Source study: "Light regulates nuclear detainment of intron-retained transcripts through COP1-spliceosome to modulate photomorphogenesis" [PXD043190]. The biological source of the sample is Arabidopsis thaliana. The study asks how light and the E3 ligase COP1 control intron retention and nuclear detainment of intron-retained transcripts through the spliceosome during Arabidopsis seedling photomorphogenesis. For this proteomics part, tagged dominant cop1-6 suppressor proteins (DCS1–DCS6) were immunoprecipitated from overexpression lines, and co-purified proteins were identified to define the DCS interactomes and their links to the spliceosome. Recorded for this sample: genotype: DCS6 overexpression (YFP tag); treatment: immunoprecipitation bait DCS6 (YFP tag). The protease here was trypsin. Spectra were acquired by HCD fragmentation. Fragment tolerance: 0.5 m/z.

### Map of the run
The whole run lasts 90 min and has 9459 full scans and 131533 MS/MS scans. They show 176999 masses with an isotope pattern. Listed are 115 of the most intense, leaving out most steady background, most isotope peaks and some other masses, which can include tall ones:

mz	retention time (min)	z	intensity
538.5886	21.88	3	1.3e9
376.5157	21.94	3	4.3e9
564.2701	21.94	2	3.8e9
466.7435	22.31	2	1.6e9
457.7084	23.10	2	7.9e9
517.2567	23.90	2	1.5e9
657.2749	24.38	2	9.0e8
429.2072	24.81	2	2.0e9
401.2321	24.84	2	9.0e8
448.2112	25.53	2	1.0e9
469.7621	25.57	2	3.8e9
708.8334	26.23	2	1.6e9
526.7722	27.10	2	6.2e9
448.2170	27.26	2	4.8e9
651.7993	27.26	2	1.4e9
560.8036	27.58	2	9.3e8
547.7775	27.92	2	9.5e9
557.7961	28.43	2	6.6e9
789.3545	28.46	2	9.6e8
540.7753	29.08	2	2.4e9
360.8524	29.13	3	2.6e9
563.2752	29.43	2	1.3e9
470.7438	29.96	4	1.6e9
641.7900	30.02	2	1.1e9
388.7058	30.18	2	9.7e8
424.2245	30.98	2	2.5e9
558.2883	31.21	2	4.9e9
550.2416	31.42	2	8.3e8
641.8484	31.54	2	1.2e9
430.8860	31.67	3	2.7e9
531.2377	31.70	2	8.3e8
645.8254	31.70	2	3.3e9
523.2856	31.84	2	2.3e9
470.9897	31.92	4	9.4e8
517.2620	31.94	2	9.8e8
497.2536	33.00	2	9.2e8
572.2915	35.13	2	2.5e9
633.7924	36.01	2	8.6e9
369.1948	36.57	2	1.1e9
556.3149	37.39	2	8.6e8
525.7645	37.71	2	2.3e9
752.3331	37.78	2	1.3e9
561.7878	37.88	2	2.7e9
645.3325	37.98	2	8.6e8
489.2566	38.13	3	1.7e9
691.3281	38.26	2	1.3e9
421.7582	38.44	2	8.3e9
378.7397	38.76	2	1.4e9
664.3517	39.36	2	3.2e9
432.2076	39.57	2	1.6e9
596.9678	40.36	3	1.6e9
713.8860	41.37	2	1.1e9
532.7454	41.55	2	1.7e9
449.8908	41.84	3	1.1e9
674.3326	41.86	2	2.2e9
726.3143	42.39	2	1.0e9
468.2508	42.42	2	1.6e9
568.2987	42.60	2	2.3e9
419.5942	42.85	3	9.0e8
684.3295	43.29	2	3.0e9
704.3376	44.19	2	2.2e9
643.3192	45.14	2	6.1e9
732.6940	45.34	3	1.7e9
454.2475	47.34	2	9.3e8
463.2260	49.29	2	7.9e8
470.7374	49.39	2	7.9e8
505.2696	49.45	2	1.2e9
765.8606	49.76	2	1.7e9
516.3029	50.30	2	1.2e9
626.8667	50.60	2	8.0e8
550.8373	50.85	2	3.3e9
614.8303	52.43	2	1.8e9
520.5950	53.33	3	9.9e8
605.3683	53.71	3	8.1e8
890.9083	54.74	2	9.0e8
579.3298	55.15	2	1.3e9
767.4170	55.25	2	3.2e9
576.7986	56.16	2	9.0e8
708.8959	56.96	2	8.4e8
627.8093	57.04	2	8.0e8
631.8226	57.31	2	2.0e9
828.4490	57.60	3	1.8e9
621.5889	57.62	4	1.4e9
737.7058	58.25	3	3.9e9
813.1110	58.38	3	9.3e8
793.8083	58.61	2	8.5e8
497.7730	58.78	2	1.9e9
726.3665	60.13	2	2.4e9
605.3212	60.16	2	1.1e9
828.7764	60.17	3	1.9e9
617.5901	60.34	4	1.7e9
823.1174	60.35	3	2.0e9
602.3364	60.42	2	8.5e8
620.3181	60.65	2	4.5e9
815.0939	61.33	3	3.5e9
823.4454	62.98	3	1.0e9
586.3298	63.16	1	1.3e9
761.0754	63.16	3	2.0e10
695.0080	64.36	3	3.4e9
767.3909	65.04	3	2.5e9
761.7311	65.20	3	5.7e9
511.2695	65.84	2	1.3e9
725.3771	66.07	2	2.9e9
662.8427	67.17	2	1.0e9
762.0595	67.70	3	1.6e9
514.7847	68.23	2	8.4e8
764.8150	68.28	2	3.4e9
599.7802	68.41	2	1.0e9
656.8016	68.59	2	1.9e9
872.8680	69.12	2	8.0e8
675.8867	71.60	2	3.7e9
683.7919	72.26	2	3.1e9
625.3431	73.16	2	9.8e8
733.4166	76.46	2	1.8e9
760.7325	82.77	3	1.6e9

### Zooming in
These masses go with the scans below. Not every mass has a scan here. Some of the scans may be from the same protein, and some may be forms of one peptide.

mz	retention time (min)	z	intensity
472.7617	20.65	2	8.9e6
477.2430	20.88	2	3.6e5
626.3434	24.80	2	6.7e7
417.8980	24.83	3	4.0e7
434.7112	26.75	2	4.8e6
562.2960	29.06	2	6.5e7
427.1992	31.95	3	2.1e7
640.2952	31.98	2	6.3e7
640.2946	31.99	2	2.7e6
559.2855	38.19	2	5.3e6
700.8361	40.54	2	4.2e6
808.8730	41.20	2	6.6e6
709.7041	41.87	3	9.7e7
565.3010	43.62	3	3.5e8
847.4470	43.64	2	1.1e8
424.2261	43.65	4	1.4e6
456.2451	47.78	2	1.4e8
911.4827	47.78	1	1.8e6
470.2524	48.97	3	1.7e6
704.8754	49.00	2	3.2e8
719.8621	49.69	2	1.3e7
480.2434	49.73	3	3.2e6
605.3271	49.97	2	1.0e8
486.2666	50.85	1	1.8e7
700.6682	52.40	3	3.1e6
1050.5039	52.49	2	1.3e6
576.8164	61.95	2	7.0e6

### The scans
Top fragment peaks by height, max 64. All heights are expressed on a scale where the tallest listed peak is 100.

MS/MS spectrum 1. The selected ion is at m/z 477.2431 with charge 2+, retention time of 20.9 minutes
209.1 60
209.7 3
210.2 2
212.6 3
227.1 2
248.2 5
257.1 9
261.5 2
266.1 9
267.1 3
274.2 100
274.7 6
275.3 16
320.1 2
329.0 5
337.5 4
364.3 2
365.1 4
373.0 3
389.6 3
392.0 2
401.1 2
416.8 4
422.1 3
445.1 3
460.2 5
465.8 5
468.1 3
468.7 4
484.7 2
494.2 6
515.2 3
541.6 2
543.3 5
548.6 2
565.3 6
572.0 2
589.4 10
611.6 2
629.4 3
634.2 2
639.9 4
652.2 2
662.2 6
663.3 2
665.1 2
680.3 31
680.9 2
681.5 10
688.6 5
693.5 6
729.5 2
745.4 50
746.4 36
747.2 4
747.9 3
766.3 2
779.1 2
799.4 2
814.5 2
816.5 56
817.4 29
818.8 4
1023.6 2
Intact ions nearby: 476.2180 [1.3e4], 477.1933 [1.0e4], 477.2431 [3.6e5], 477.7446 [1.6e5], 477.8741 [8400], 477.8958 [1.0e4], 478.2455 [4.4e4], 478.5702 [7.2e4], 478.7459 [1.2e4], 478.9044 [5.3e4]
Suggested sequence: HAGVEADVR
Assignment confidence: confident, 99%
Annotation: 274.2 is y2 | 209.1 is b2 | 816.5 is y8 | 745.4 is y7 | 680.3 is b7 | 817.4 is y8 M+1 | 589.4 is y5 | 257.1 is y2-NH3 | 266.1 is b3 | 662.2 is b7-H2O | 565.3 is b6 | 494.2 is b5 | 248.2 is b3-H2O | 460.2 is y4 | 365.1 is b4 | 799.4 is y8-NH3 | 663.3 is b7-H2O M+1

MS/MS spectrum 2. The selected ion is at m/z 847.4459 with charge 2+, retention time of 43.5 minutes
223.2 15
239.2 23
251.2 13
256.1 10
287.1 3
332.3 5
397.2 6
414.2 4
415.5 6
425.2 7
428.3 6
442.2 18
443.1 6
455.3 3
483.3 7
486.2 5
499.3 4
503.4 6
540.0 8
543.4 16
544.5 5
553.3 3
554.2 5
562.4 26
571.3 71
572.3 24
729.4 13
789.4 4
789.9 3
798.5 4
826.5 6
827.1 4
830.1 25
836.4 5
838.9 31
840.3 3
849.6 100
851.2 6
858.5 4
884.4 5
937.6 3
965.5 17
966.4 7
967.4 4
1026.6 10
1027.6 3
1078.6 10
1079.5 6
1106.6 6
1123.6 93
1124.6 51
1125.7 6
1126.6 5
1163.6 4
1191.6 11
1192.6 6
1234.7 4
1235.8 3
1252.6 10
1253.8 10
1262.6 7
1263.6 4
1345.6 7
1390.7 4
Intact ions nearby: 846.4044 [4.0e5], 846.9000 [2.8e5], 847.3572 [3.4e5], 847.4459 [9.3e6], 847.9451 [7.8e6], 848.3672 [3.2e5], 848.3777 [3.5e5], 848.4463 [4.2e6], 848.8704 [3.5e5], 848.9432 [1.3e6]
Suggested sequence: VRGEEPPAELLAQER
Assignment confidence: confident, 99%
Annotation: 1123.6 is y10 | 571.3 is b5 | 1124.6 is y10 M+1 | 838.9 is parent-H2O 2+ | 562.4 is y10 2+ | 572.3 is b5 M+1 | 239.2 is b2-NH3 | 442.2 is b4 | 965.5 is b9 | 543.4 is a5 | 729.4 is y6 | 1191.6 is b11 | 1078.6 is b10 | 256.1 is b2 | 1252.6 is y11 | 1026.6 is y9 | 966.4 is b9 M+1 | 425.2 is b4-NH3 | 1262.6 is b12 | 503.4 is y4 | 1192.6 is b11 M+1 | 1106.6 is y10-NH3 | 1079.5 is b10 M+1 | 443.1 is b4 M+1 | 554.2 is b5-NH3 | 836.4 is b8 | 486.2 is y4-NH3 | 858.5 is y7 | 1263.6 is b12 M+1 | 1163.6 is a11 | 1390.7 is b13 | 287.1 is y2-NH3 | 1027.6 is y9 M+1

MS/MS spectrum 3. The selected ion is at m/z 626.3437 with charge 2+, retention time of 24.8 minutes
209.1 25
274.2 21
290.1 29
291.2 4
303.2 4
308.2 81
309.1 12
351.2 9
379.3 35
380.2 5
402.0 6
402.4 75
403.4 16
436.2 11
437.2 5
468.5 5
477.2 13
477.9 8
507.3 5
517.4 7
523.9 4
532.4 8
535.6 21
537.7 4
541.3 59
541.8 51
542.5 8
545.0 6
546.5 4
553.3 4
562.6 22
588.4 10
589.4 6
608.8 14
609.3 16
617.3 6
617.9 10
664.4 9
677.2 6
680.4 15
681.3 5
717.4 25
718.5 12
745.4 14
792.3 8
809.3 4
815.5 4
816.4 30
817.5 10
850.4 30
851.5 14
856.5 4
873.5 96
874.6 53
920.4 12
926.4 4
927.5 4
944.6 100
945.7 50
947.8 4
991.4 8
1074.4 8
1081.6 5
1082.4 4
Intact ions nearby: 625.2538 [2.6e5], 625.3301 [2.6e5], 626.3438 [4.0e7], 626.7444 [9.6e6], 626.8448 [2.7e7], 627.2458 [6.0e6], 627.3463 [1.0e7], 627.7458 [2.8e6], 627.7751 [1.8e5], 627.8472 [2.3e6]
Suggested sequence: GLHAGVEADVRK
Assignment confidence: confident, 99%
Annotation: 944.6 is y9 | 873.5 is y8 | 308.2 is b3 | 402.4 is y3 | 541.3 is y10 2+ | 874.6 is y8 M+1 | 945.7 is y9 M+1 | 379.3 is b4 | 850.4 is b9 | 816.4 is y7 | 290.1 is b3-H2O | 717.4 is y6 | 403.4 is y3 M+1 | 851.5 is b9 M+1 | 718.5 is y6 M+1 | 436.2 is b5 | 817.5 is y7 M+1 | 588.4 is y5 | 351.2 is a4 | 664.4 is b7 | 1081.6 is y10 | 380.2 is b4 M+1 | 856.5 is y8-NH3 | 927.5 is y9-NH3 | 303.2 is y2

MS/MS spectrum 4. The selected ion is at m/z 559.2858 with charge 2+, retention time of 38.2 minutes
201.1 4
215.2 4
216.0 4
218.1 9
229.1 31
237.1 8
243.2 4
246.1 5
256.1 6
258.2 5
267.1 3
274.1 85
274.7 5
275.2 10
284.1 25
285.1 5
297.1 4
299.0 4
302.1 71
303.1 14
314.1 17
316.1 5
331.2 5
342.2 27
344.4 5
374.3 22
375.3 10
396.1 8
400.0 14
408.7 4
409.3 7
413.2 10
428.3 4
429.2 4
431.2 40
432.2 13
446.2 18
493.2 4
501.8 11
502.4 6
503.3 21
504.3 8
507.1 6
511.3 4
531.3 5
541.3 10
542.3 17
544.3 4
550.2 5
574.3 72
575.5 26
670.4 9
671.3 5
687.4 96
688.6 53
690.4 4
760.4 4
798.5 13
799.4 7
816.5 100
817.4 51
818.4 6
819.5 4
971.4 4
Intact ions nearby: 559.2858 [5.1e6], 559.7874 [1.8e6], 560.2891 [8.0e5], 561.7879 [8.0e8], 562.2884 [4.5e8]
Suggested sequence: DWELAEARK
Assignment confidence: confident, 99%
Annotation: 816.5 is y7 | 687.4 is y6 | 274.1 is a2 | 574.3 is y5 | 302.1 is b2 | 817.4 is y7 M+1 | 431.2 is b3 | 575.5 is y5 M+1 | 284.1 is b2-H2O | 374.3 is y3 | 503.3 is y4 | 400.0 is y7-H2O 2+ | 798.5 is y7-H2O | 432.2 is b3 M+1 | 501.8 is y8 2+ | 413.2 is b3-H2O | 670.4 is y6-NH3 | 504.3 is y4 M+1 | 671.3 is y6-NH3 M+1 | 550.2 is parent-H2O 2+ | 344.4 is y6 2+ | 408.7 is y7 2+ | 544.3 is b4 | 971.4 is b8

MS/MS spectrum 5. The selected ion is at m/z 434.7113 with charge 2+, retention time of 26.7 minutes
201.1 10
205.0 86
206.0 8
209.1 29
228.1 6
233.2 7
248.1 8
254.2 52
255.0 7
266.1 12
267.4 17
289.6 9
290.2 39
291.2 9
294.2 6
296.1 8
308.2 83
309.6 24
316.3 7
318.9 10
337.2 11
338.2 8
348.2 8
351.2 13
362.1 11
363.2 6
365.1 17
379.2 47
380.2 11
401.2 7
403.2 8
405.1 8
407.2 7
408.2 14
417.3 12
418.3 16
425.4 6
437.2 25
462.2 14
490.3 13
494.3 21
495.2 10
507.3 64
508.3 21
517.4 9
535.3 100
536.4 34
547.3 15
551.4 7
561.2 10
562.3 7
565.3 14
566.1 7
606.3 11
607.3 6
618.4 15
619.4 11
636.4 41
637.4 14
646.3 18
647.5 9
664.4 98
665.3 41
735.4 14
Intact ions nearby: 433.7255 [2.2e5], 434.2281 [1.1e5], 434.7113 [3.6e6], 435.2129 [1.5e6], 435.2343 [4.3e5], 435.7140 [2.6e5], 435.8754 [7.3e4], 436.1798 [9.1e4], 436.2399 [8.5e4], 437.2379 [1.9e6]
Compared with scan 3, this peptide measures about 383.26 Da lighter. Recurring here: that scan's b3, b4 and b7. Moved by the same mass: that scan's y5 to 205.0 (y2 here), y8 to 490.3 (y5 here), y9 to 561.2 (y6 here).
Suggested sequence: GLHAGVEAD
Assignment confidence: confident, 99%
Annotation: 535.3 is b6 | 664.4 is b7 | 205.0 is y2 | 308.2 is b3 | 379.2 is b4 | 665.3 is b7 M+1 | 290.2 is b3-H2O | 536.4 is b6 M+1 | 646.3 is b7-H2O | 418.3 is b5-H2O | 735.4 is b8 | 490.3 is y5 | 380.2 is b4 M+1 | 561.2 is y6 | 647.5 is b7-H2O M+1

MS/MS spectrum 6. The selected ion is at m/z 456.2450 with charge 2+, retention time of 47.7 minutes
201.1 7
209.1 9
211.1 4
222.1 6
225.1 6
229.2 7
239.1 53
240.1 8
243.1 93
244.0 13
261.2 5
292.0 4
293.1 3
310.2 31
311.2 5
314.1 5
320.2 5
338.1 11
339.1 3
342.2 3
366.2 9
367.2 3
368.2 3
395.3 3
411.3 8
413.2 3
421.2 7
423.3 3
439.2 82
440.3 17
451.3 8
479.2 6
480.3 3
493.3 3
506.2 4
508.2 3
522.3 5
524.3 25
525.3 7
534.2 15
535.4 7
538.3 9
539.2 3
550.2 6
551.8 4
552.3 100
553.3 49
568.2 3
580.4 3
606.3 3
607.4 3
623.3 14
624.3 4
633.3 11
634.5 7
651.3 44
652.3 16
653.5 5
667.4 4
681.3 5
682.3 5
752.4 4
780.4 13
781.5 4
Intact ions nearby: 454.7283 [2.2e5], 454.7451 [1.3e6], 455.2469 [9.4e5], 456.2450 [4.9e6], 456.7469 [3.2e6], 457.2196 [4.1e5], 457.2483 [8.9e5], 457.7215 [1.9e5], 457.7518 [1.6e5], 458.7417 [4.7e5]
Suggested sequence: THAELVEL
Assignment confidence: confident, 99%
Annotation: 552.3 is b5 | 439.2 is b4 | 239.1 is b2 | 553.3 is b5 M+1 | 651.3 is b6 | 310.2 is b3 | 524.3 is a5 | 440.3 is b4 M+1 | 652.3 is b6 M+1 | 534.2 is b5-H2O | 623.3 is a6 | 780.4 is b7 | 633.3 is b6-H2O | 535.4 is b5-H2O M+1 | 421.2 is b4-H2O | 261.2 is y2 | 781.5 is b7 M+1 | 211.1 is a2 | 752.4 is a7 | 342.2 is y3-H2O

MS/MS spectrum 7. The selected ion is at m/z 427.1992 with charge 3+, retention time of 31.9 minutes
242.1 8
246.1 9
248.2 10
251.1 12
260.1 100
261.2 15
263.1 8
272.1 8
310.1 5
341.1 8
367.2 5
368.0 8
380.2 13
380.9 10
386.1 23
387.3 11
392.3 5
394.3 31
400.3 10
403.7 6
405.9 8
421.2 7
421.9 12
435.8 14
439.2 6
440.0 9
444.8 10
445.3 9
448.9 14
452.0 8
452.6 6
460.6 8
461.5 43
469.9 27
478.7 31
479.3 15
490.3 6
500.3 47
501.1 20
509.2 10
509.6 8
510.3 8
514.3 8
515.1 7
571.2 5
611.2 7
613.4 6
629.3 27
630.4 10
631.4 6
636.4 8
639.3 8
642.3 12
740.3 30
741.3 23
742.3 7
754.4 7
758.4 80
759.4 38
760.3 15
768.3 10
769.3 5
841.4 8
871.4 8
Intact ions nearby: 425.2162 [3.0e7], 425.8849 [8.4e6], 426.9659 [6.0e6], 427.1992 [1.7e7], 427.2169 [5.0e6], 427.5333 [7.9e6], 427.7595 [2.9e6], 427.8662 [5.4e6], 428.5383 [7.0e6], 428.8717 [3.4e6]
Suggested sequence: DM[+15.9949]EELRDDIK
Assignment confidence: fairly confident, 95%
Annotation: 260.1 is y2 | 500.3 is y8-H2O 2+ | 380.2 is y6 2+ | 509.2 is y8 2+ | 242.1 is y2-H2O | 263.1 is b2 | 490.3 is y4 | 392.3 is b3

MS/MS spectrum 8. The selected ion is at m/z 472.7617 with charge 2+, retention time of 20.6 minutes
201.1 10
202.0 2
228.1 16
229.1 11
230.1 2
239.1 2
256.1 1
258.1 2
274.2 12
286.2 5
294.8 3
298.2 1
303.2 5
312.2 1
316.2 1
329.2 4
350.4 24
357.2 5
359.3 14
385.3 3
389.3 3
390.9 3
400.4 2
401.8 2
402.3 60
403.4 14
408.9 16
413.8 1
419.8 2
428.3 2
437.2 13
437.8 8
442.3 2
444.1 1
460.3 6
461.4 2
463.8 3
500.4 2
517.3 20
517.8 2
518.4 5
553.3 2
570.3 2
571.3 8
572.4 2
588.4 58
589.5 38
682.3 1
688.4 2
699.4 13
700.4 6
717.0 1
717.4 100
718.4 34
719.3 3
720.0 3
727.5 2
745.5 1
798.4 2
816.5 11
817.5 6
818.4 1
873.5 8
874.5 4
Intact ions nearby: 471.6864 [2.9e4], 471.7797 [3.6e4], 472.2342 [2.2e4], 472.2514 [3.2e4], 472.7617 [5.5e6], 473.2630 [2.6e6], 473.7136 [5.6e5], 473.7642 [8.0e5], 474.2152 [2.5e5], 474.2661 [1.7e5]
Compared with scan 3, the neutral mass is about 307.16 Da lighter. Recurring here: scan 3's y2, y3, y5, y6, y7 and y8. Shifted by that mass: scan 3's b7 to 357.2 (b4 here).
Suggested sequence: AGVEADVRK
Assignment confidence: confident, 99%
Annotation: 717.4 is y6 | 402.3 is y3 | 588.4 is y5 | 718.4 is y6 M+1 | 350.4 is y6-H2O 2+ | 517.3 is y4 | 408.9 is y7 2+ | 228.1 is b3 | 403.4 is y3 M+1 | 359.3 is y6 2+ | 699.4 is y6-H2O | 437.2 is y8 2+ | 816.5 is y7 | 571.3 is y5-NH3 | 873.5 is y8 | 817.5 is y7 M+1 | 303.2 is y2 | 357.2 is b4 | 329.2 is a4 | 874.5 is y8 M+1 | 294.8 is y5 2+ | 385.3 is y3-NH3 | 463.8 is parent-H2O 2+ | 428.3 is b5 | 572.4 is y5-NH3 M+1

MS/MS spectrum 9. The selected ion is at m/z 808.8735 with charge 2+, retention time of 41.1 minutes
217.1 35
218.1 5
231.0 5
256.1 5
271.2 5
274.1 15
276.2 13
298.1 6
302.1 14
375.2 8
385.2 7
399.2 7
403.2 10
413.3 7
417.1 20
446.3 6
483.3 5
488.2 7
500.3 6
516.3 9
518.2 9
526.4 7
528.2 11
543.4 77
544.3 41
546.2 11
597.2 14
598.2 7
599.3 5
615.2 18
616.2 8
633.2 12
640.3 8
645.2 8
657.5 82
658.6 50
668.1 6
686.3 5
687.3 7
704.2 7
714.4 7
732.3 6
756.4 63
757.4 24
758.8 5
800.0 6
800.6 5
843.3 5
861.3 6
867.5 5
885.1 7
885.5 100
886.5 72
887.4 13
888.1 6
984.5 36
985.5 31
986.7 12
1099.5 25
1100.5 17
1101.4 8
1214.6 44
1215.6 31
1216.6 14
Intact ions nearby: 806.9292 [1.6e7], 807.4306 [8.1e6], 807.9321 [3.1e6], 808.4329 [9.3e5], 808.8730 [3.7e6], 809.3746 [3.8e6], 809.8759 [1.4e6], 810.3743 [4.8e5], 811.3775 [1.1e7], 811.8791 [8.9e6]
Suggested sequence: SEGEDDVEVNPGLTR
Assignment confidence: confident, 99%
Annotation: 885.5 is y8 | 657.5 is y6 | 543.4 is y5 | 886.5 is y8 M+1 | 756.4 is y7 | 1214.6 is y11 | 984.5 is y9 | 217.1 is b2 | 1215.6 is y11 M+1 | 1099.5 is y10 | 757.4 is y7 M+1 | 615.2 is b6-H2O | 1100.5 is y10 M+1 | 274.1 is b3 | 276.2 is y2 | 633.2 is b6 | 403.2 is b4 | 518.2 is b5 | 375.2 is a4 | 616.2 is b6-H2O M+1 | 640.3 is y6-NH3 | 714.4 is b7-H2O | 385.2 is b4-H2O | 526.4 is y5-NH3 | 861.3 is b8 | 500.3 is b5-H2O | 446.3 is y4 | 800.0 is parent-H2O 2+ | 732.3 is b7 | 256.1 is b3-H2O | 867.5 is y8-H2O | 843.3 is b8-H2O

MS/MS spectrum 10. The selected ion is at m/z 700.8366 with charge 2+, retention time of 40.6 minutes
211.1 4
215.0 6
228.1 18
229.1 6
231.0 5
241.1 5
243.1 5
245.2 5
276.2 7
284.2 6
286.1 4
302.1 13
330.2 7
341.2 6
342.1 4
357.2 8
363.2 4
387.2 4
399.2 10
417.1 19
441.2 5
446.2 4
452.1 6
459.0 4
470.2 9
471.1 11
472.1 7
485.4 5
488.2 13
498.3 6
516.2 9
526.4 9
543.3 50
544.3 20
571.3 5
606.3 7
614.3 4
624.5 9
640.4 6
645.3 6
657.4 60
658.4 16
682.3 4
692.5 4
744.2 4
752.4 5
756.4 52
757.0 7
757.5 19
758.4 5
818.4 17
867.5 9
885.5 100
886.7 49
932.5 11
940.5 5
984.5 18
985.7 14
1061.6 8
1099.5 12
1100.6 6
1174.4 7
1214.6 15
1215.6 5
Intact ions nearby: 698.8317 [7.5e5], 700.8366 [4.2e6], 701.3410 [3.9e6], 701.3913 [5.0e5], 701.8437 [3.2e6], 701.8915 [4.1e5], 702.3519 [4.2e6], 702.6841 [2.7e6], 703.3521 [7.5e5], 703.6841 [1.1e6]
Against scan 9, the neutral mass is about 216.07 Da lighter. Recurring here: that scan's y4, y5, y6, y7, y8, y9, y10 and y11. Shifted by that mass: scan 9's b5 to 302.1 (b3 here), b6 to 417.1 (b4 here), b7 to 516.2 (b5 here), b8 to 645.3 (b6 here).
Suggested sequence: GEDDVEVNPGLTR
Assignment confidence: confident, 99%
Annotation: 885.5 is y8 | 657.4 is y6 | 756.4 is y7 | 543.3 is y5 | 886.7 is y8 M+1 | 544.3 is y5 M+1 | 417.1 is b4 | 984.5 is y9 | 658.4 is y6 M+1 | 1214.6 is y11 | 985.7 is y9 M+1 | 302.1 is b3 | 488.2 is a5 | 1099.5 is y10 | 399.2 is b4-H2O | 526.4 is y5-NH3 | 516.2 is b5 | 867.5 is y8-H2O | 276.2 is y2 | 498.3 is b5-H2O | 645.3 is b6 | 1100.6 is y10 M+1 | 640.4 is y6-NH3 | 1215.6 is y11 M+1 | 744.2 is b7 | 446.2 is y4

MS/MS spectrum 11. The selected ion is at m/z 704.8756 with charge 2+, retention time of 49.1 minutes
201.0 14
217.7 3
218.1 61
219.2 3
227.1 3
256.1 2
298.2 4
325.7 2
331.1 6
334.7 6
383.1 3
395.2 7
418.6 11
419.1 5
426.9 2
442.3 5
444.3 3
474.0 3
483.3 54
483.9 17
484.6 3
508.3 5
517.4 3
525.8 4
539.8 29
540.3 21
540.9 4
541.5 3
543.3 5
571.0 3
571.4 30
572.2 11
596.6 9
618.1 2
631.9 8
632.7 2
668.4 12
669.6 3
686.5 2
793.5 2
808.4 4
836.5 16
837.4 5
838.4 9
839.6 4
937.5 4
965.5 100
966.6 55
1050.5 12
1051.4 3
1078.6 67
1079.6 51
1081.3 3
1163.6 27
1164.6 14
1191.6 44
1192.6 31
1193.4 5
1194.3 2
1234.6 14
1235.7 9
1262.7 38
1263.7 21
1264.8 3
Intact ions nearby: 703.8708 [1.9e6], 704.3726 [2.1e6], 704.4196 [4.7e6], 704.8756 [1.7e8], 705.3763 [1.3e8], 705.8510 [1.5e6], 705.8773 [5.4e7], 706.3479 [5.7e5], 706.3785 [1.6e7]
Compared with scan 2, the neutral mass is about 285.14 Da lighter. Recurring here: that scan's b2, b4, b5, b8, b9, b10, b11 and b12. Shifted by that mass: scan 2's y4 to 218.1 (y2 here), y6 to 444.3 (y4 here), y10 to 838.4 (y8 here).
Suggested sequence: VRGEEPPAELLAQ
Assignment confidence: confident, 99%
Annotation: 965.5 is b9 | 1078.6 is b10 | 218.1 is y2 | 966.6 is b9 M+1 | 483.3 is b9 2+ | 1079.6 is b10 M+1 | 1191.6 is b11 | 1262.7 is b12 | 1192.6 is b11 M+1 | 571.4 is b5 | 539.8 is b10 2+ | 1163.6 is a11 | 1263.7 is b12 M+1 | 836.5 is b8 | 1234.6 is a12 | 668.4 is b6 | 1050.5 is a10 | 572.2 is b5 M+1 | 596.6 is b11 2+ | 838.4 is y8 | 631.9 is b12 2+ | 331.1 is y3 | 442.3 is b4 | 543.3 is a5 | 837.4 is b8 M+1 | 937.5 is a9 | 839.6 is y8 M+1 | 444.3 is y4 | 669.6 is b6 M+1 | 256.1 is b2

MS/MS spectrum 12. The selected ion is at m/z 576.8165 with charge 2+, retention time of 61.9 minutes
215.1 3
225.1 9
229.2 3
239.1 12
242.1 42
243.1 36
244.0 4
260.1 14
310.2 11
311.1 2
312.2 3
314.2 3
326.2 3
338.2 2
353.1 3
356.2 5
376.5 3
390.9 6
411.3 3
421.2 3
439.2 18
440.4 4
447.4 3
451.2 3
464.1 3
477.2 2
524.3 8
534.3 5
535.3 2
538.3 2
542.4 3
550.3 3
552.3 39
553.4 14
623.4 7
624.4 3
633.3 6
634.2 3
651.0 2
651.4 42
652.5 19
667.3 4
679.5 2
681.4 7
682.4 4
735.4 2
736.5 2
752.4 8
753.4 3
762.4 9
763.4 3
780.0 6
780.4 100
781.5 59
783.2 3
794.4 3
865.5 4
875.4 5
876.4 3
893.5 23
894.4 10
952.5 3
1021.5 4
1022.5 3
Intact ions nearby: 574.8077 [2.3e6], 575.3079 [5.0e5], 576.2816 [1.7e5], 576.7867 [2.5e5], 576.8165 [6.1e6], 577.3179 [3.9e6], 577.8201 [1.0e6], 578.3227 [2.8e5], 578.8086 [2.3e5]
Compared with scan 6, the neutral mass is about 241.14 Da heavier. Shared peaks include scan 6's b2, b3, b4, b5, b6 and b7.
Suggested sequence: THAELVELQL
Assignment confidence: confident, 99%
Annotation: 780.4 is b7 | 781.5 is b7 M+1 | 242.1 is y2-H2O | 651.4 is b6 | 552.3 is b5 | 893.5 is b8 | 652.5 is b6 M+1 | 439.2 is b4 | 553.4 is b5 M+1 | 260.1 is y2 | 239.1 is b2 | 310.2 is b3 | 894.4 is b8 M+1 | 762.4 is b7-H2O | 752.4 is a7 | 524.3 is a5 | 633.3 is b6-H2O | 356.2 is y3-NH3 | 875.4 is b8-H2O | 534.3 is b5-H2O | 440.4 is b4 M+1 | 1021.5 is b9 | 865.5 is a8 | 1022.5 is b9 M+1 | 634.2 is b6-H2O M+1 | 876.4 is b8-H2O M+1 | 411.3 is a4 | 421.2 is b4-H2O | 763.4 is b7-H2O M+1 | 535.3 is b5-H2O M+1

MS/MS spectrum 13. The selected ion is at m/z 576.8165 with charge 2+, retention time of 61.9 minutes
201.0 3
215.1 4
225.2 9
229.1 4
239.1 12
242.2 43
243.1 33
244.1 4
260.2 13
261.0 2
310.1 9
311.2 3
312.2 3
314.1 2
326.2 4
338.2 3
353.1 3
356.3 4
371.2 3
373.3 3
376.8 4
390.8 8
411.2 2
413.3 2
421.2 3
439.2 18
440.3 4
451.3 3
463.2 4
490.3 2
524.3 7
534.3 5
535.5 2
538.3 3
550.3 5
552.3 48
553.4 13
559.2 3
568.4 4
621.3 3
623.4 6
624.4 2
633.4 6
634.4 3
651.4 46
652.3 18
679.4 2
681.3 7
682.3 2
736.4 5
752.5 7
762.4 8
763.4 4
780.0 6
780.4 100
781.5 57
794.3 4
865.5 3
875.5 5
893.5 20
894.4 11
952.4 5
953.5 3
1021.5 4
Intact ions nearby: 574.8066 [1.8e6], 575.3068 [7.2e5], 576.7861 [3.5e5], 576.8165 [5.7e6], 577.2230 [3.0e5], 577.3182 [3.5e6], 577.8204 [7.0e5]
Same precursor as scan 12 and at about the same time. The peaks in common include that scan's b3, b4, b5, b6, b7, b8, b9 and y2.
Suggested sequence: THAELVELQL
Assignment confidence: confident, 99%
Annotation: 780.4 is b7 | 781.5 is b7 M+1 | 552.3 is b5 | 651.4 is b6 | 242.2 is y2-H2O | 893.5 is b8 | 652.3 is b6 M+1 | 439.2 is b4 | 553.4 is b5 M+1 | 260.2 is y2 | 239.1 is b2 | 894.4 is b8 M+1 | 310.1 is b3 | 762.4 is b7-H2O | 524.3 is a5 | 623.4 is a6 | 633.4 is b6-H2O | 534.3 is b5-H2O | 875.5 is b8-H2O | 1021.5 is b9 | 440.3 is b4 M+1 | 763.4 is b7-H2O M+1 | 356.3 is y3-NH3 | 865.5 is a8 | 421.2 is b4-H2O | 634.4 is b6-H2O M+1 | 373.3 is y3 | 411.2 is a4

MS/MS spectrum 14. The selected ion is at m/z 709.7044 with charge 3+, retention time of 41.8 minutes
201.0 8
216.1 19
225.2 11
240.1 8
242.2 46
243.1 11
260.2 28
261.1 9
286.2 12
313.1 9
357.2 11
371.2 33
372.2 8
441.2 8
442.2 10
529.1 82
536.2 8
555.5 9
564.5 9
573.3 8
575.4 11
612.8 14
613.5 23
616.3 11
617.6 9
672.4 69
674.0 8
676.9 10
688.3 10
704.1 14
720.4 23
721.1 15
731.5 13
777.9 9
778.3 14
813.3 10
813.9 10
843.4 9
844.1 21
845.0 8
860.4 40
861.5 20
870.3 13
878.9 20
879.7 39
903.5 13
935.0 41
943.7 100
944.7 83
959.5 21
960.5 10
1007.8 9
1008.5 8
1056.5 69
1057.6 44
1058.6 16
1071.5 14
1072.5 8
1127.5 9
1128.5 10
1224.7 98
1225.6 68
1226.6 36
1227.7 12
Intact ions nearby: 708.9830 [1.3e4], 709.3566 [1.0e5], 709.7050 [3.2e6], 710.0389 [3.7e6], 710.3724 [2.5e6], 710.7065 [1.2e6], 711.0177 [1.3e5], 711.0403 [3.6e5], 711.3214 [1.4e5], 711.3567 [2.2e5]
Suggested sequence: LKEAMDSKPAPVEDNLELK
Assignment confidence: confident, 99%
Annotation: 943.7 is y17 2+ | 1224.7 is y11 | 529.1 is y9 2+ | 672.4 is y18 3+ | 1056.5 is y9 | 1225.6 is y11 M+1 | 242.2 is b2 | 1057.6 is y9 M+1 | 935.0 is b17 2+ | 860.4 is y7 | 371.2 is b3 | 260.2 is y2 | 720.4 is y13 2+ | 959.5 is y8 | 878.9 is y16 2+ | 861.5 is y7 M+1 | 612.8 is y11 2+ | 1071.5 is b10 | 903.5 is b8 | 731.5 is y6 | 225.2 is b2-NH3 | 616.3 is y5 | 442.2 is b4 | 813.3 is b15 2+ | 688.3 is b6 | 960.5 is y8 M+1 | 676.9 is y12 2+ | 1007.8 is y18 2+ | 564.5 is y10 2+ | 843.4 is y15 2+ or y7-NH3 | 1127.5 is y10 | 777.9 is y14 2+ | 573.3 is b5 | 536.2 is b10 2+ | 1072.5 is b10 M+1

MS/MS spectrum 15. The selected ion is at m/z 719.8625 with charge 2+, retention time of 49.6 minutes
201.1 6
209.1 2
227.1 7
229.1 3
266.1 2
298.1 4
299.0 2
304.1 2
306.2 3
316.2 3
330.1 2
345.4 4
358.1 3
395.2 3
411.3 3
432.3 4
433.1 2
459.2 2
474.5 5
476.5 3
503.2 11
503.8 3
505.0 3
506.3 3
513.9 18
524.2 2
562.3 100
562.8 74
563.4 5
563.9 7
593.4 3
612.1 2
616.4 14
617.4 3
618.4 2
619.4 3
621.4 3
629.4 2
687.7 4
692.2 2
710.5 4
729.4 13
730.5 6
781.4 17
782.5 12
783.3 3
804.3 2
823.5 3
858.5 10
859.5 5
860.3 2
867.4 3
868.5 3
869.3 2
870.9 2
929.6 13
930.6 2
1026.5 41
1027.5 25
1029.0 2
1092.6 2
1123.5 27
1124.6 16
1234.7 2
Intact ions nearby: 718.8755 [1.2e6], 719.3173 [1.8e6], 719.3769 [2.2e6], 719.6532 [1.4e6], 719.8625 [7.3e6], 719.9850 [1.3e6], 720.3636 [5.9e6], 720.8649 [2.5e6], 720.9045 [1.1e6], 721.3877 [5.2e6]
Compared with scan 2, the neutral mass is about 255.17 Da lighter. Recurring here: scan 2's y4, y6, y7, y9, y10 and y10 2+. Shifted by that mass: scan 2's b5 to 316.2 (b3 here), b9 to 710.5 (b7 here), b10 to 823.5 (b8 here).
Suggested sequence: GEEPPAELLAQER
Assignment confidence: confident, 99%
Annotation: 562.3 is y10 2+ | 1026.5 is y9 | 1123.5 is y10 | 1027.5 is y9 M+1 | 513.9 is y9 2+ | 1124.6 is y10 M+1 | 616.4 is y5 | 929.6 is y8 | 729.4 is y6 | 503.2 is y4 | 858.5 is y7 | 730.5 is y6 M+1 | 859.5 is y7 M+1 | 710.5 is b7 | 298.1 is b3-H2O | 432.3 is y3 | 316.2 is b3 | 823.5 is b8 | 395.2 is b4-H2O | 617.4 is y5 M+1 | 930.6 is y8 M+1 | 304.1 is y2 | 1234.7 is y11-H2O

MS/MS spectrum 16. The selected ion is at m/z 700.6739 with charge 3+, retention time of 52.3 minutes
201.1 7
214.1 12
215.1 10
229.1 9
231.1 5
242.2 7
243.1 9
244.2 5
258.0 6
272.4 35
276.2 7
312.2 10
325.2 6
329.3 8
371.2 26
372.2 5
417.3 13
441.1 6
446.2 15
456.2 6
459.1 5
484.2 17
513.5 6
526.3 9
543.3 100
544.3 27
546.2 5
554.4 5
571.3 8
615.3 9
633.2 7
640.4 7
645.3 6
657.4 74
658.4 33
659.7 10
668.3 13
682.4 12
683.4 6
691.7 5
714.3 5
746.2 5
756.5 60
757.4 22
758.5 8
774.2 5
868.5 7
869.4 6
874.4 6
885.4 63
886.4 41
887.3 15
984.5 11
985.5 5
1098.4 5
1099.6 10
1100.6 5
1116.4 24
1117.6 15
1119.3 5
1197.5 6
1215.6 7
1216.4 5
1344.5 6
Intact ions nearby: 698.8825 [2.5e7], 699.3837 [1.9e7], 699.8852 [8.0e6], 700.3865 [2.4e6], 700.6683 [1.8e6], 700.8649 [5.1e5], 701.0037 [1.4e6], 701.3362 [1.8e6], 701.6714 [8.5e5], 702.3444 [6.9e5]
Compared with scan 9, the neutral mass is about 483.27 Da heavier. Shared peaks include scan 9's y2, y4, y5, y6, y7, y8, y9 and y10. Shifted by that mass: scan 9's b6 to 1116.4 (b10 here), b7 to 1215.6 (b11 here), b8 to 1344.5 (b12 here).
Suggested sequence: LEQLSEGEDDVEVNPGLTR
Assignment confidence: confident, 99%
Annotation: 543.3 is y5 | 657.4 is y6 | 885.4 is y8 | 756.5 is y7 | 272.4 is y5 2+ | 658.4 is y6 M+1 | 544.3 is y5 M+1 | 371.2 is b3 | 1116.4 is b10 | 484.2 is b4 | 1117.6 is b10 M+1 | 446.2 is y4 | 682.4 is b6-H2O | 984.5 is y9 | 1099.6 is y10 | 243.1 is b2 | 526.3 is y5-NH3 | 571.3 is b5 | 329.3 is y6 2+ | 1215.6 is b11 | 276.2 is y2 | 1344.5 is b12 | 456.2 is a4 | 985.5 is y9 M+1 | 1216.4 is b11 M+1 | 1100.6 is y10 M+1

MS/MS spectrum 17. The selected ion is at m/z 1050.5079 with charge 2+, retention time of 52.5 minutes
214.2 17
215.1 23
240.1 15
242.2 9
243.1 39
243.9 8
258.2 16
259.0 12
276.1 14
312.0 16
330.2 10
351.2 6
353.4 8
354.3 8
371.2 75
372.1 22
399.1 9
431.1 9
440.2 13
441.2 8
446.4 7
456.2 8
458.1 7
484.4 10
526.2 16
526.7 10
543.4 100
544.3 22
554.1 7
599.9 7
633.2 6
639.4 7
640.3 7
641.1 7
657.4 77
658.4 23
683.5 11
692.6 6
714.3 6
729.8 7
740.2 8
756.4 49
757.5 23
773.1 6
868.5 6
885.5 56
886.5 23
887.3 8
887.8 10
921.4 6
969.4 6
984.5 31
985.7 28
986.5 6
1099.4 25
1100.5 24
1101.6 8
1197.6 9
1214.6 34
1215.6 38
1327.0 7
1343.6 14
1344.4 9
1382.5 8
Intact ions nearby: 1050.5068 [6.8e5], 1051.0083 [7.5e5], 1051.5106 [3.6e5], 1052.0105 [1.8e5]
Same neutral mass as scan 16, at another charge and at about the same time. Recurring here: scan 16's b11, y2, y4, y5, y6, y7, y8 and y9.
Suggested sequence: LEQLSEGEDDVEVNPGLTR
Assignment confidence: confident, 99%
Annotation: 543.4 is y5 | 657.4 is y6 | 371.2 is b3 | 885.5 is y8 | 756.4 is y7 | 243.1 is b2 | 1215.6 is b11 | 1214.6 is y11 | 984.5 is y9 | 1099.4 is b10-NH3 or y10 | 658.4 is y6 M+1 | 215.1 is a2 | 544.3 is y5 M+1 | 372.1 is b3 M+1 | 258.2 is y2-H2O | 526.2 is y5-NH3 | 1343.6 is y12 | 276.1 is y2 | 484.4 is b4 | 1344.4 is y12 M+1 | 1197.6 is y11-NH3 or b11-H2O | 354.3 is b3-NH3 | 740.2 is b7-NH3 | 456.2 is a4 | 640.3 is y6-NH3 | 639.4 is y6-H2O | 446.4 is y4 | 554.1 is b5-NH3

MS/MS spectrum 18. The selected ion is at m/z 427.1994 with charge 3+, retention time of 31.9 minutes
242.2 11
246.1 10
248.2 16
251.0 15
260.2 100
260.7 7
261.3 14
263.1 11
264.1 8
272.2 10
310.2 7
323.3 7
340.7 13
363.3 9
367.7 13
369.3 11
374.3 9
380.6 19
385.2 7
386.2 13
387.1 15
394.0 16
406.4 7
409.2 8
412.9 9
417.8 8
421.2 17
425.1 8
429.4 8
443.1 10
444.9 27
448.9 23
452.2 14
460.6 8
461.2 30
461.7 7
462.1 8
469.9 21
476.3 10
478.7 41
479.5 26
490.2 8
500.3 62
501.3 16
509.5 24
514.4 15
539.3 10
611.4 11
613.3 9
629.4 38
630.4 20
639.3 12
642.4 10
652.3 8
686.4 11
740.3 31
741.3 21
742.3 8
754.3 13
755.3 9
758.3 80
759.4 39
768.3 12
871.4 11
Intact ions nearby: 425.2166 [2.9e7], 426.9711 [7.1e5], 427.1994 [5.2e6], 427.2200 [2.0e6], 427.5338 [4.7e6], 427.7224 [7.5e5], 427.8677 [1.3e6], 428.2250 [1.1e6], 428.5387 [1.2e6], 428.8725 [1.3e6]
The same precursor as scan 7 and at about the same time. The peaks in common include scan 7's b2, y2, y4 and y8 2+.
Suggested sequence: DM[+15.9949]EELRDDIK
Assignment confidence: confident, 98%
Annotation: 260.2 is y2 | 500.3 is y8-H2O 2+ | 509.5 is y8 2+ | 242.2 is y2-H2O | 263.1 is b2 | 490.2 is y4

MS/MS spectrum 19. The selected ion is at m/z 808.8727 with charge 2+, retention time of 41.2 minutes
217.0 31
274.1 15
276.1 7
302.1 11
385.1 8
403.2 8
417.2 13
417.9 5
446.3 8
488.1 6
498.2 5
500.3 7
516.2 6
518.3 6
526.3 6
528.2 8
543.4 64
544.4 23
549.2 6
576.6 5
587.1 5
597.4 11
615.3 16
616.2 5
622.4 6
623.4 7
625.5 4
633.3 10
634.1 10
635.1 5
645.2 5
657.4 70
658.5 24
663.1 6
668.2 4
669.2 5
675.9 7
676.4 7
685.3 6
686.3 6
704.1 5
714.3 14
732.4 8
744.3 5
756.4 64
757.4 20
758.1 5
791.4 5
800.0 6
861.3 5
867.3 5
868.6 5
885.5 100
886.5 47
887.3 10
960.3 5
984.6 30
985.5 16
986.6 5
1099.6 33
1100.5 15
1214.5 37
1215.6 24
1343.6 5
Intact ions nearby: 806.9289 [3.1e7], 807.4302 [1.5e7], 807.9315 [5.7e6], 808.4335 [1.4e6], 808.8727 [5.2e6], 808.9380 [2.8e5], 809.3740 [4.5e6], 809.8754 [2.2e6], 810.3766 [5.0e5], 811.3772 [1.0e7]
The same precursor as scan 9 and at about the same time. Shared peaks include scan 9's y4, y5, y6, y7, y8, y9, y10 and y11.
Suggested sequence: SEGEDDVEVNPGLTR
Assignment confidence: confident, 99%
Annotation: 885.5 is y8 | 657.4 is y6 | 756.4 is y7 | 543.4 is y5 | 886.5 is y8 M+1 | 1214.5 is y11 | 1099.6 is y10 | 217.0 is b2 | 984.6 is y9 | 1215.6 is y11 M+1 | 658.5 is y6 M+1 | 544.4 is y5 M+1 | 757.4 is y7 M+1 | 985.5 is y9 M+1 | 615.3 is b6-H2O | 1100.5 is y10 M+1 | 274.1 is b3 | 714.3 is b7-H2O | 633.3 is b6 | 446.3 is y4 | 732.4 is b7 | 403.2 is b4 | 385.1 is b4-H2O | 500.3 is b5-H2O | 276.1 is y2 | 526.3 is y5-NH3 | 800.0 is parent-H2O 2+ | 518.3 is b5 | 960.3 is b9 | 1343.6 is y12 | 861.3 is b8

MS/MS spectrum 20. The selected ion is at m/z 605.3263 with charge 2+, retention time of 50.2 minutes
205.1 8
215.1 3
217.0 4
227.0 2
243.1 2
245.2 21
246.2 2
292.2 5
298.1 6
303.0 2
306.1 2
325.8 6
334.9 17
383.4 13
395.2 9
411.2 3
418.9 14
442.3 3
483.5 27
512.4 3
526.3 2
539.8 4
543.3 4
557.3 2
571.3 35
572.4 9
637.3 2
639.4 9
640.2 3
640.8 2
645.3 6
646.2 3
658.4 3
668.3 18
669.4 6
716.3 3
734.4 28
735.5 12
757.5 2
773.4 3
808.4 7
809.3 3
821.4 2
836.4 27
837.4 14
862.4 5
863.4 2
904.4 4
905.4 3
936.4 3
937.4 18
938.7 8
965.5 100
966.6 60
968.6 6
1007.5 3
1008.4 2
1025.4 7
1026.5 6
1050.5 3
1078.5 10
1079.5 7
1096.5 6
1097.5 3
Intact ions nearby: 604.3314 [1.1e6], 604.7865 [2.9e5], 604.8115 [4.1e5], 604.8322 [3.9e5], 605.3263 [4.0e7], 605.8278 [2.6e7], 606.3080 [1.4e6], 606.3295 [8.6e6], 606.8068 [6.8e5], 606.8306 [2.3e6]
Relative to scan 11, the neutral mass is about 199.10 Da lighter. Shared peaks include scan 11's b4, b5, b6, b8, b9, b9 2+ and b10. Moved by the same mass: scan 11's y4 to 245.2 (y2 here), y8 to 639.4 (y6 here).
Suggested sequence: VRGEEPPAELL
Assignment confidence: confident, 99%
Annotation: 965.5 is b9 | 966.6 is b9 M+1 | 571.3 is b5 | 483.5 is b9 2+ | 836.4 is b8 | 245.2 is y2 | 937.4 is a9 | 668.3 is b6 | 334.9 is b6 2+ | 418.9 is b8 2+ | 837.4 is b8 M+1 | 383.4 is b7 2+ | 1078.5 is b10 | 639.4 is y6 | 572.4 is b5 M+1 | 808.4 is a8 | 1079.5 is b10 M+1 | 669.4 is b6 M+1 | 543.3 is a5 | 640.2 is y6 M+1 | 442.3 is b4 | 936.4 is y9-H2O

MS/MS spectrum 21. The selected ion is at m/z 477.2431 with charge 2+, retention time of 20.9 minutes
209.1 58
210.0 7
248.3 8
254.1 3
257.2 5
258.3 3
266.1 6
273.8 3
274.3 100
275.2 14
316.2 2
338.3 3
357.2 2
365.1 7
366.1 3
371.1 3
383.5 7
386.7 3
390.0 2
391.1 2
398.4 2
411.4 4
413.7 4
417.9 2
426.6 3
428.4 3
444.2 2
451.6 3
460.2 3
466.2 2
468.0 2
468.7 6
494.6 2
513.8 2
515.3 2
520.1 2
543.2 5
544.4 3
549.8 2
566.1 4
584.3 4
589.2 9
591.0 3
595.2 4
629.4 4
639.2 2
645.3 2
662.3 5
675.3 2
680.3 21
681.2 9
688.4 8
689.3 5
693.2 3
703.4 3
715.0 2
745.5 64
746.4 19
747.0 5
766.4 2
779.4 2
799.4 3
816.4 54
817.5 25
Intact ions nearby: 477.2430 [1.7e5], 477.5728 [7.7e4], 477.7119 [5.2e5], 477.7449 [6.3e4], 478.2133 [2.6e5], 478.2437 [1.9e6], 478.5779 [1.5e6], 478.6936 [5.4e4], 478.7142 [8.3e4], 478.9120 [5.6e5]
The same precursor as scan 1 and at about the same time. Recurring here: that scan's b3, b4, b7, y2, y4, y5, y7 and y8.
Suggested sequence: HAGVEADVR
Assignment confidence: confident, 99%
Annotation: 274.3 is y2 | 745.5 is y7 | 209.1 is b2 | 816.4 is y8 | 817.5 is y8 M+1 | 680.3 is b7 | 746.4 is y7 M+1 | 589.2 is y5 | 681.2 is b7 M+1 | 688.4 is y6 | 365.1 is b4 | 266.1 is b3 | 257.2 is y2-NH3 | 662.3 is b7-H2O | 460.2 is y4 | 799.4 is y8-NH3 | 779.4 is b8

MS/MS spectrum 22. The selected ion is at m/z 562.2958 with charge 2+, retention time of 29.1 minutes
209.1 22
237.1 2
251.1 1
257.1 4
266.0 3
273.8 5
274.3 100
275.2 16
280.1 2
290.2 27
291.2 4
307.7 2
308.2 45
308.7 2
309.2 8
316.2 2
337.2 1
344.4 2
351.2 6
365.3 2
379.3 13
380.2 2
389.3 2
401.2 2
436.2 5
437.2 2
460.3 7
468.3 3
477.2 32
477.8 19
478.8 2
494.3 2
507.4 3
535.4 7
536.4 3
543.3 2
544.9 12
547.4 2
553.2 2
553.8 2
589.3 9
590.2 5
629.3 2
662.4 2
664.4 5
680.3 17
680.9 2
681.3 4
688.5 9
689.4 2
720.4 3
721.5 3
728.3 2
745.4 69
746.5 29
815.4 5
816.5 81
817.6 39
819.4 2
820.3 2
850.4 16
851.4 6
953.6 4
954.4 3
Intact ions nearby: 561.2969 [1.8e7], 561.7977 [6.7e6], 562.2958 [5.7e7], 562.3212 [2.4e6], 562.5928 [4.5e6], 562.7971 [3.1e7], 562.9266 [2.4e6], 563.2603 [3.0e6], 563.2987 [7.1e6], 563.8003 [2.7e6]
Compared with scan 3, the neutral mass is about 128.10 Da lighter. The peaks in common include scan 3's b3, b4, b5, b7 and b9. Shifted by that mass: that scan's y3 to 274.3 (y2 here), y5 to 460.3 (y4 here), y6 to 589.3 (y5 here), y7 to 688.5 (y6 here), y8 to 745.4 (y7 here).
Suggested sequence: GLHAGVEADVR
Assignment confidence: confident, 99%
Annotation: 274.3 is y2 | 816.5 is y8 | 745.4 is y7 | 308.2 is b3 | 817.6 is y8 M+1 | 477.2 is y9 2+ | 746.5 is y7 M+1 | 290.2 is b3-H2O | 850.4 is b9 | 379.3 is b4 | 589.3 is y5 | 688.5 is y6 | 535.4 is b6 | 460.3 is y4 | 351.2 is a4 | 851.4 is b9 M+1 | 664.4 is b7 | 436.2 is b5 | 953.6 is y9 | 507.4 is a6 | 954.4 is y9 M+1 | 536.4 is b6 M+1 | 380.2 is b4 M+1 | 437.2 is b5 M+1 | 689.4 is y6 M+1

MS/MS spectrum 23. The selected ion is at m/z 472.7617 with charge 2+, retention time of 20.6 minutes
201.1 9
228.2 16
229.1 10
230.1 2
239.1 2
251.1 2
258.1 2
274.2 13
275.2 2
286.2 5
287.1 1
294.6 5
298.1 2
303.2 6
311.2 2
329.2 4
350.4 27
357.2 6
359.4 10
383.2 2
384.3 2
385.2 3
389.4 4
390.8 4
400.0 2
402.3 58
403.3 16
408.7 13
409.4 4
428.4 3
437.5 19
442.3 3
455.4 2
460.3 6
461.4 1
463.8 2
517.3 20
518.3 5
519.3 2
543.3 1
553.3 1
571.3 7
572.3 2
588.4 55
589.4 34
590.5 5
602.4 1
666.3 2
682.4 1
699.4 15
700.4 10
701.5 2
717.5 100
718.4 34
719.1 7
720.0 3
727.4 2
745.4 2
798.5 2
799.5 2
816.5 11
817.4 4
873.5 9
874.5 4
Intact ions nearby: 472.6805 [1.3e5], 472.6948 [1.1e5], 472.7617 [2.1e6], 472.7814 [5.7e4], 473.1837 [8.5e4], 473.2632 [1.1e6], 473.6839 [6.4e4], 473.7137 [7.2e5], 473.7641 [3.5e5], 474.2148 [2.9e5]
The same precursor as scan 8 and at about the same time. Recurring here: scan 8's y4, y5, y6, y6 2+, y7, y7 2+, y8 and y8 2+.
Suggested sequence: AGVEADVRK
Assignment confidence: confident, 99%
Annotation: 717.5 is y6 | 402.3 is y3 | 588.4 is y5 | 718.4 is y6 M+1 | 350.4 is y6-H2O 2+ | 517.3 is y4 | 437.5 is y8 2+ | 228.2 is b3 | 403.3 is y3 M+1 | 699.4 is y6-H2O | 408.7 is y7 2+ | 816.5 is y7 | 359.4 is y6 2+ | 873.5 is y8 | 571.3 is y5-NH3 | 303.2 is y2 | 357.2 is b4 | 518.3 is y4 M+1 | 874.5 is y8 M+1 | 329.2 is a4 | 817.4 is y7 M+1 | 385.2 is y3-NH3 | 463.8 is parent-H2O 2+ | 572.3 is y5-NH3 M+1 | 384.3 is y3-H2O | 543.3 is b6

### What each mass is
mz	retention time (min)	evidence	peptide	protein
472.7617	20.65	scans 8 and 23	AGVEADVRK	CTN
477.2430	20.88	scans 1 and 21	HAGVEADVR	CTN
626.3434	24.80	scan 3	GLHAGVEADVRK	CTN
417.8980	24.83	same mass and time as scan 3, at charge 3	GLHAGVEADVRK	CTN
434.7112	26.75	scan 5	GLHAGVEAD	CTN
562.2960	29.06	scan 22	GLHAGVEADVR	CTN
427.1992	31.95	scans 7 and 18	DM[+15.9949]EELRDDIK	CTN
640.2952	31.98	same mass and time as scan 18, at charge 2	DM[+15.9949]EELRDDIK	CTN
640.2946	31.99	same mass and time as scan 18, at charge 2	DM[+15.9949]EELRDDIK	CTN
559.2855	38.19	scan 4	DWELAEARK	CTN
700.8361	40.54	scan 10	GEDDVEVNPGLTR	CTN
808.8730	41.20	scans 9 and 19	SEGEDDVEVNPGLTR	CTN
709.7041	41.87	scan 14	LKEAMDSKPAPVEDNLELK	CTN
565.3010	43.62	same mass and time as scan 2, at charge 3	VRGEEPPAELLAQER	CTN
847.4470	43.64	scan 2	VRGEEPPAELLAQER	CTN
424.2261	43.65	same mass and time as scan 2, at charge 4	VRGEEPPAELLAQER	CTN
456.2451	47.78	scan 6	THAELVEL	CTN
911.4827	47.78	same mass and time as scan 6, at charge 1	THAELVEL	CTN
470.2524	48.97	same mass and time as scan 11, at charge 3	VRGEEPPAELLAQ	CTN
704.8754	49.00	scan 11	VRGEEPPAELLAQ	CTN
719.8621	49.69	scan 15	GEEPPAELLAQER	CTN
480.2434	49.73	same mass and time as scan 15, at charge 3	GEEPPAELLAQER	CTN
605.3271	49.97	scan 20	VRGEEPPAELL	CTN
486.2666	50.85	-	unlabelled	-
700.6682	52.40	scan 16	LEQLSEGEDDVEVNPGLTR	CTN
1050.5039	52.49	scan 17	LEQLSEGEDDVEVNPGLTR	CTN
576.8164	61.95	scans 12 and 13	THAELVELQL	CTN

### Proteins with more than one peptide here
- Scans 1, 2, 3, 4, 5, 6, 7, 8, 9, 10, 11, 12, 13, 14, 15, 16, 17, 18, 19, 20, 21, 22 and 23: 17 peptides of Splicing factor Cactin (CTN, F4I2J8). These scans cover residues 307-316, 340-348, 357-383, 389-398, 446-464 and 544-562 of its 716 residues.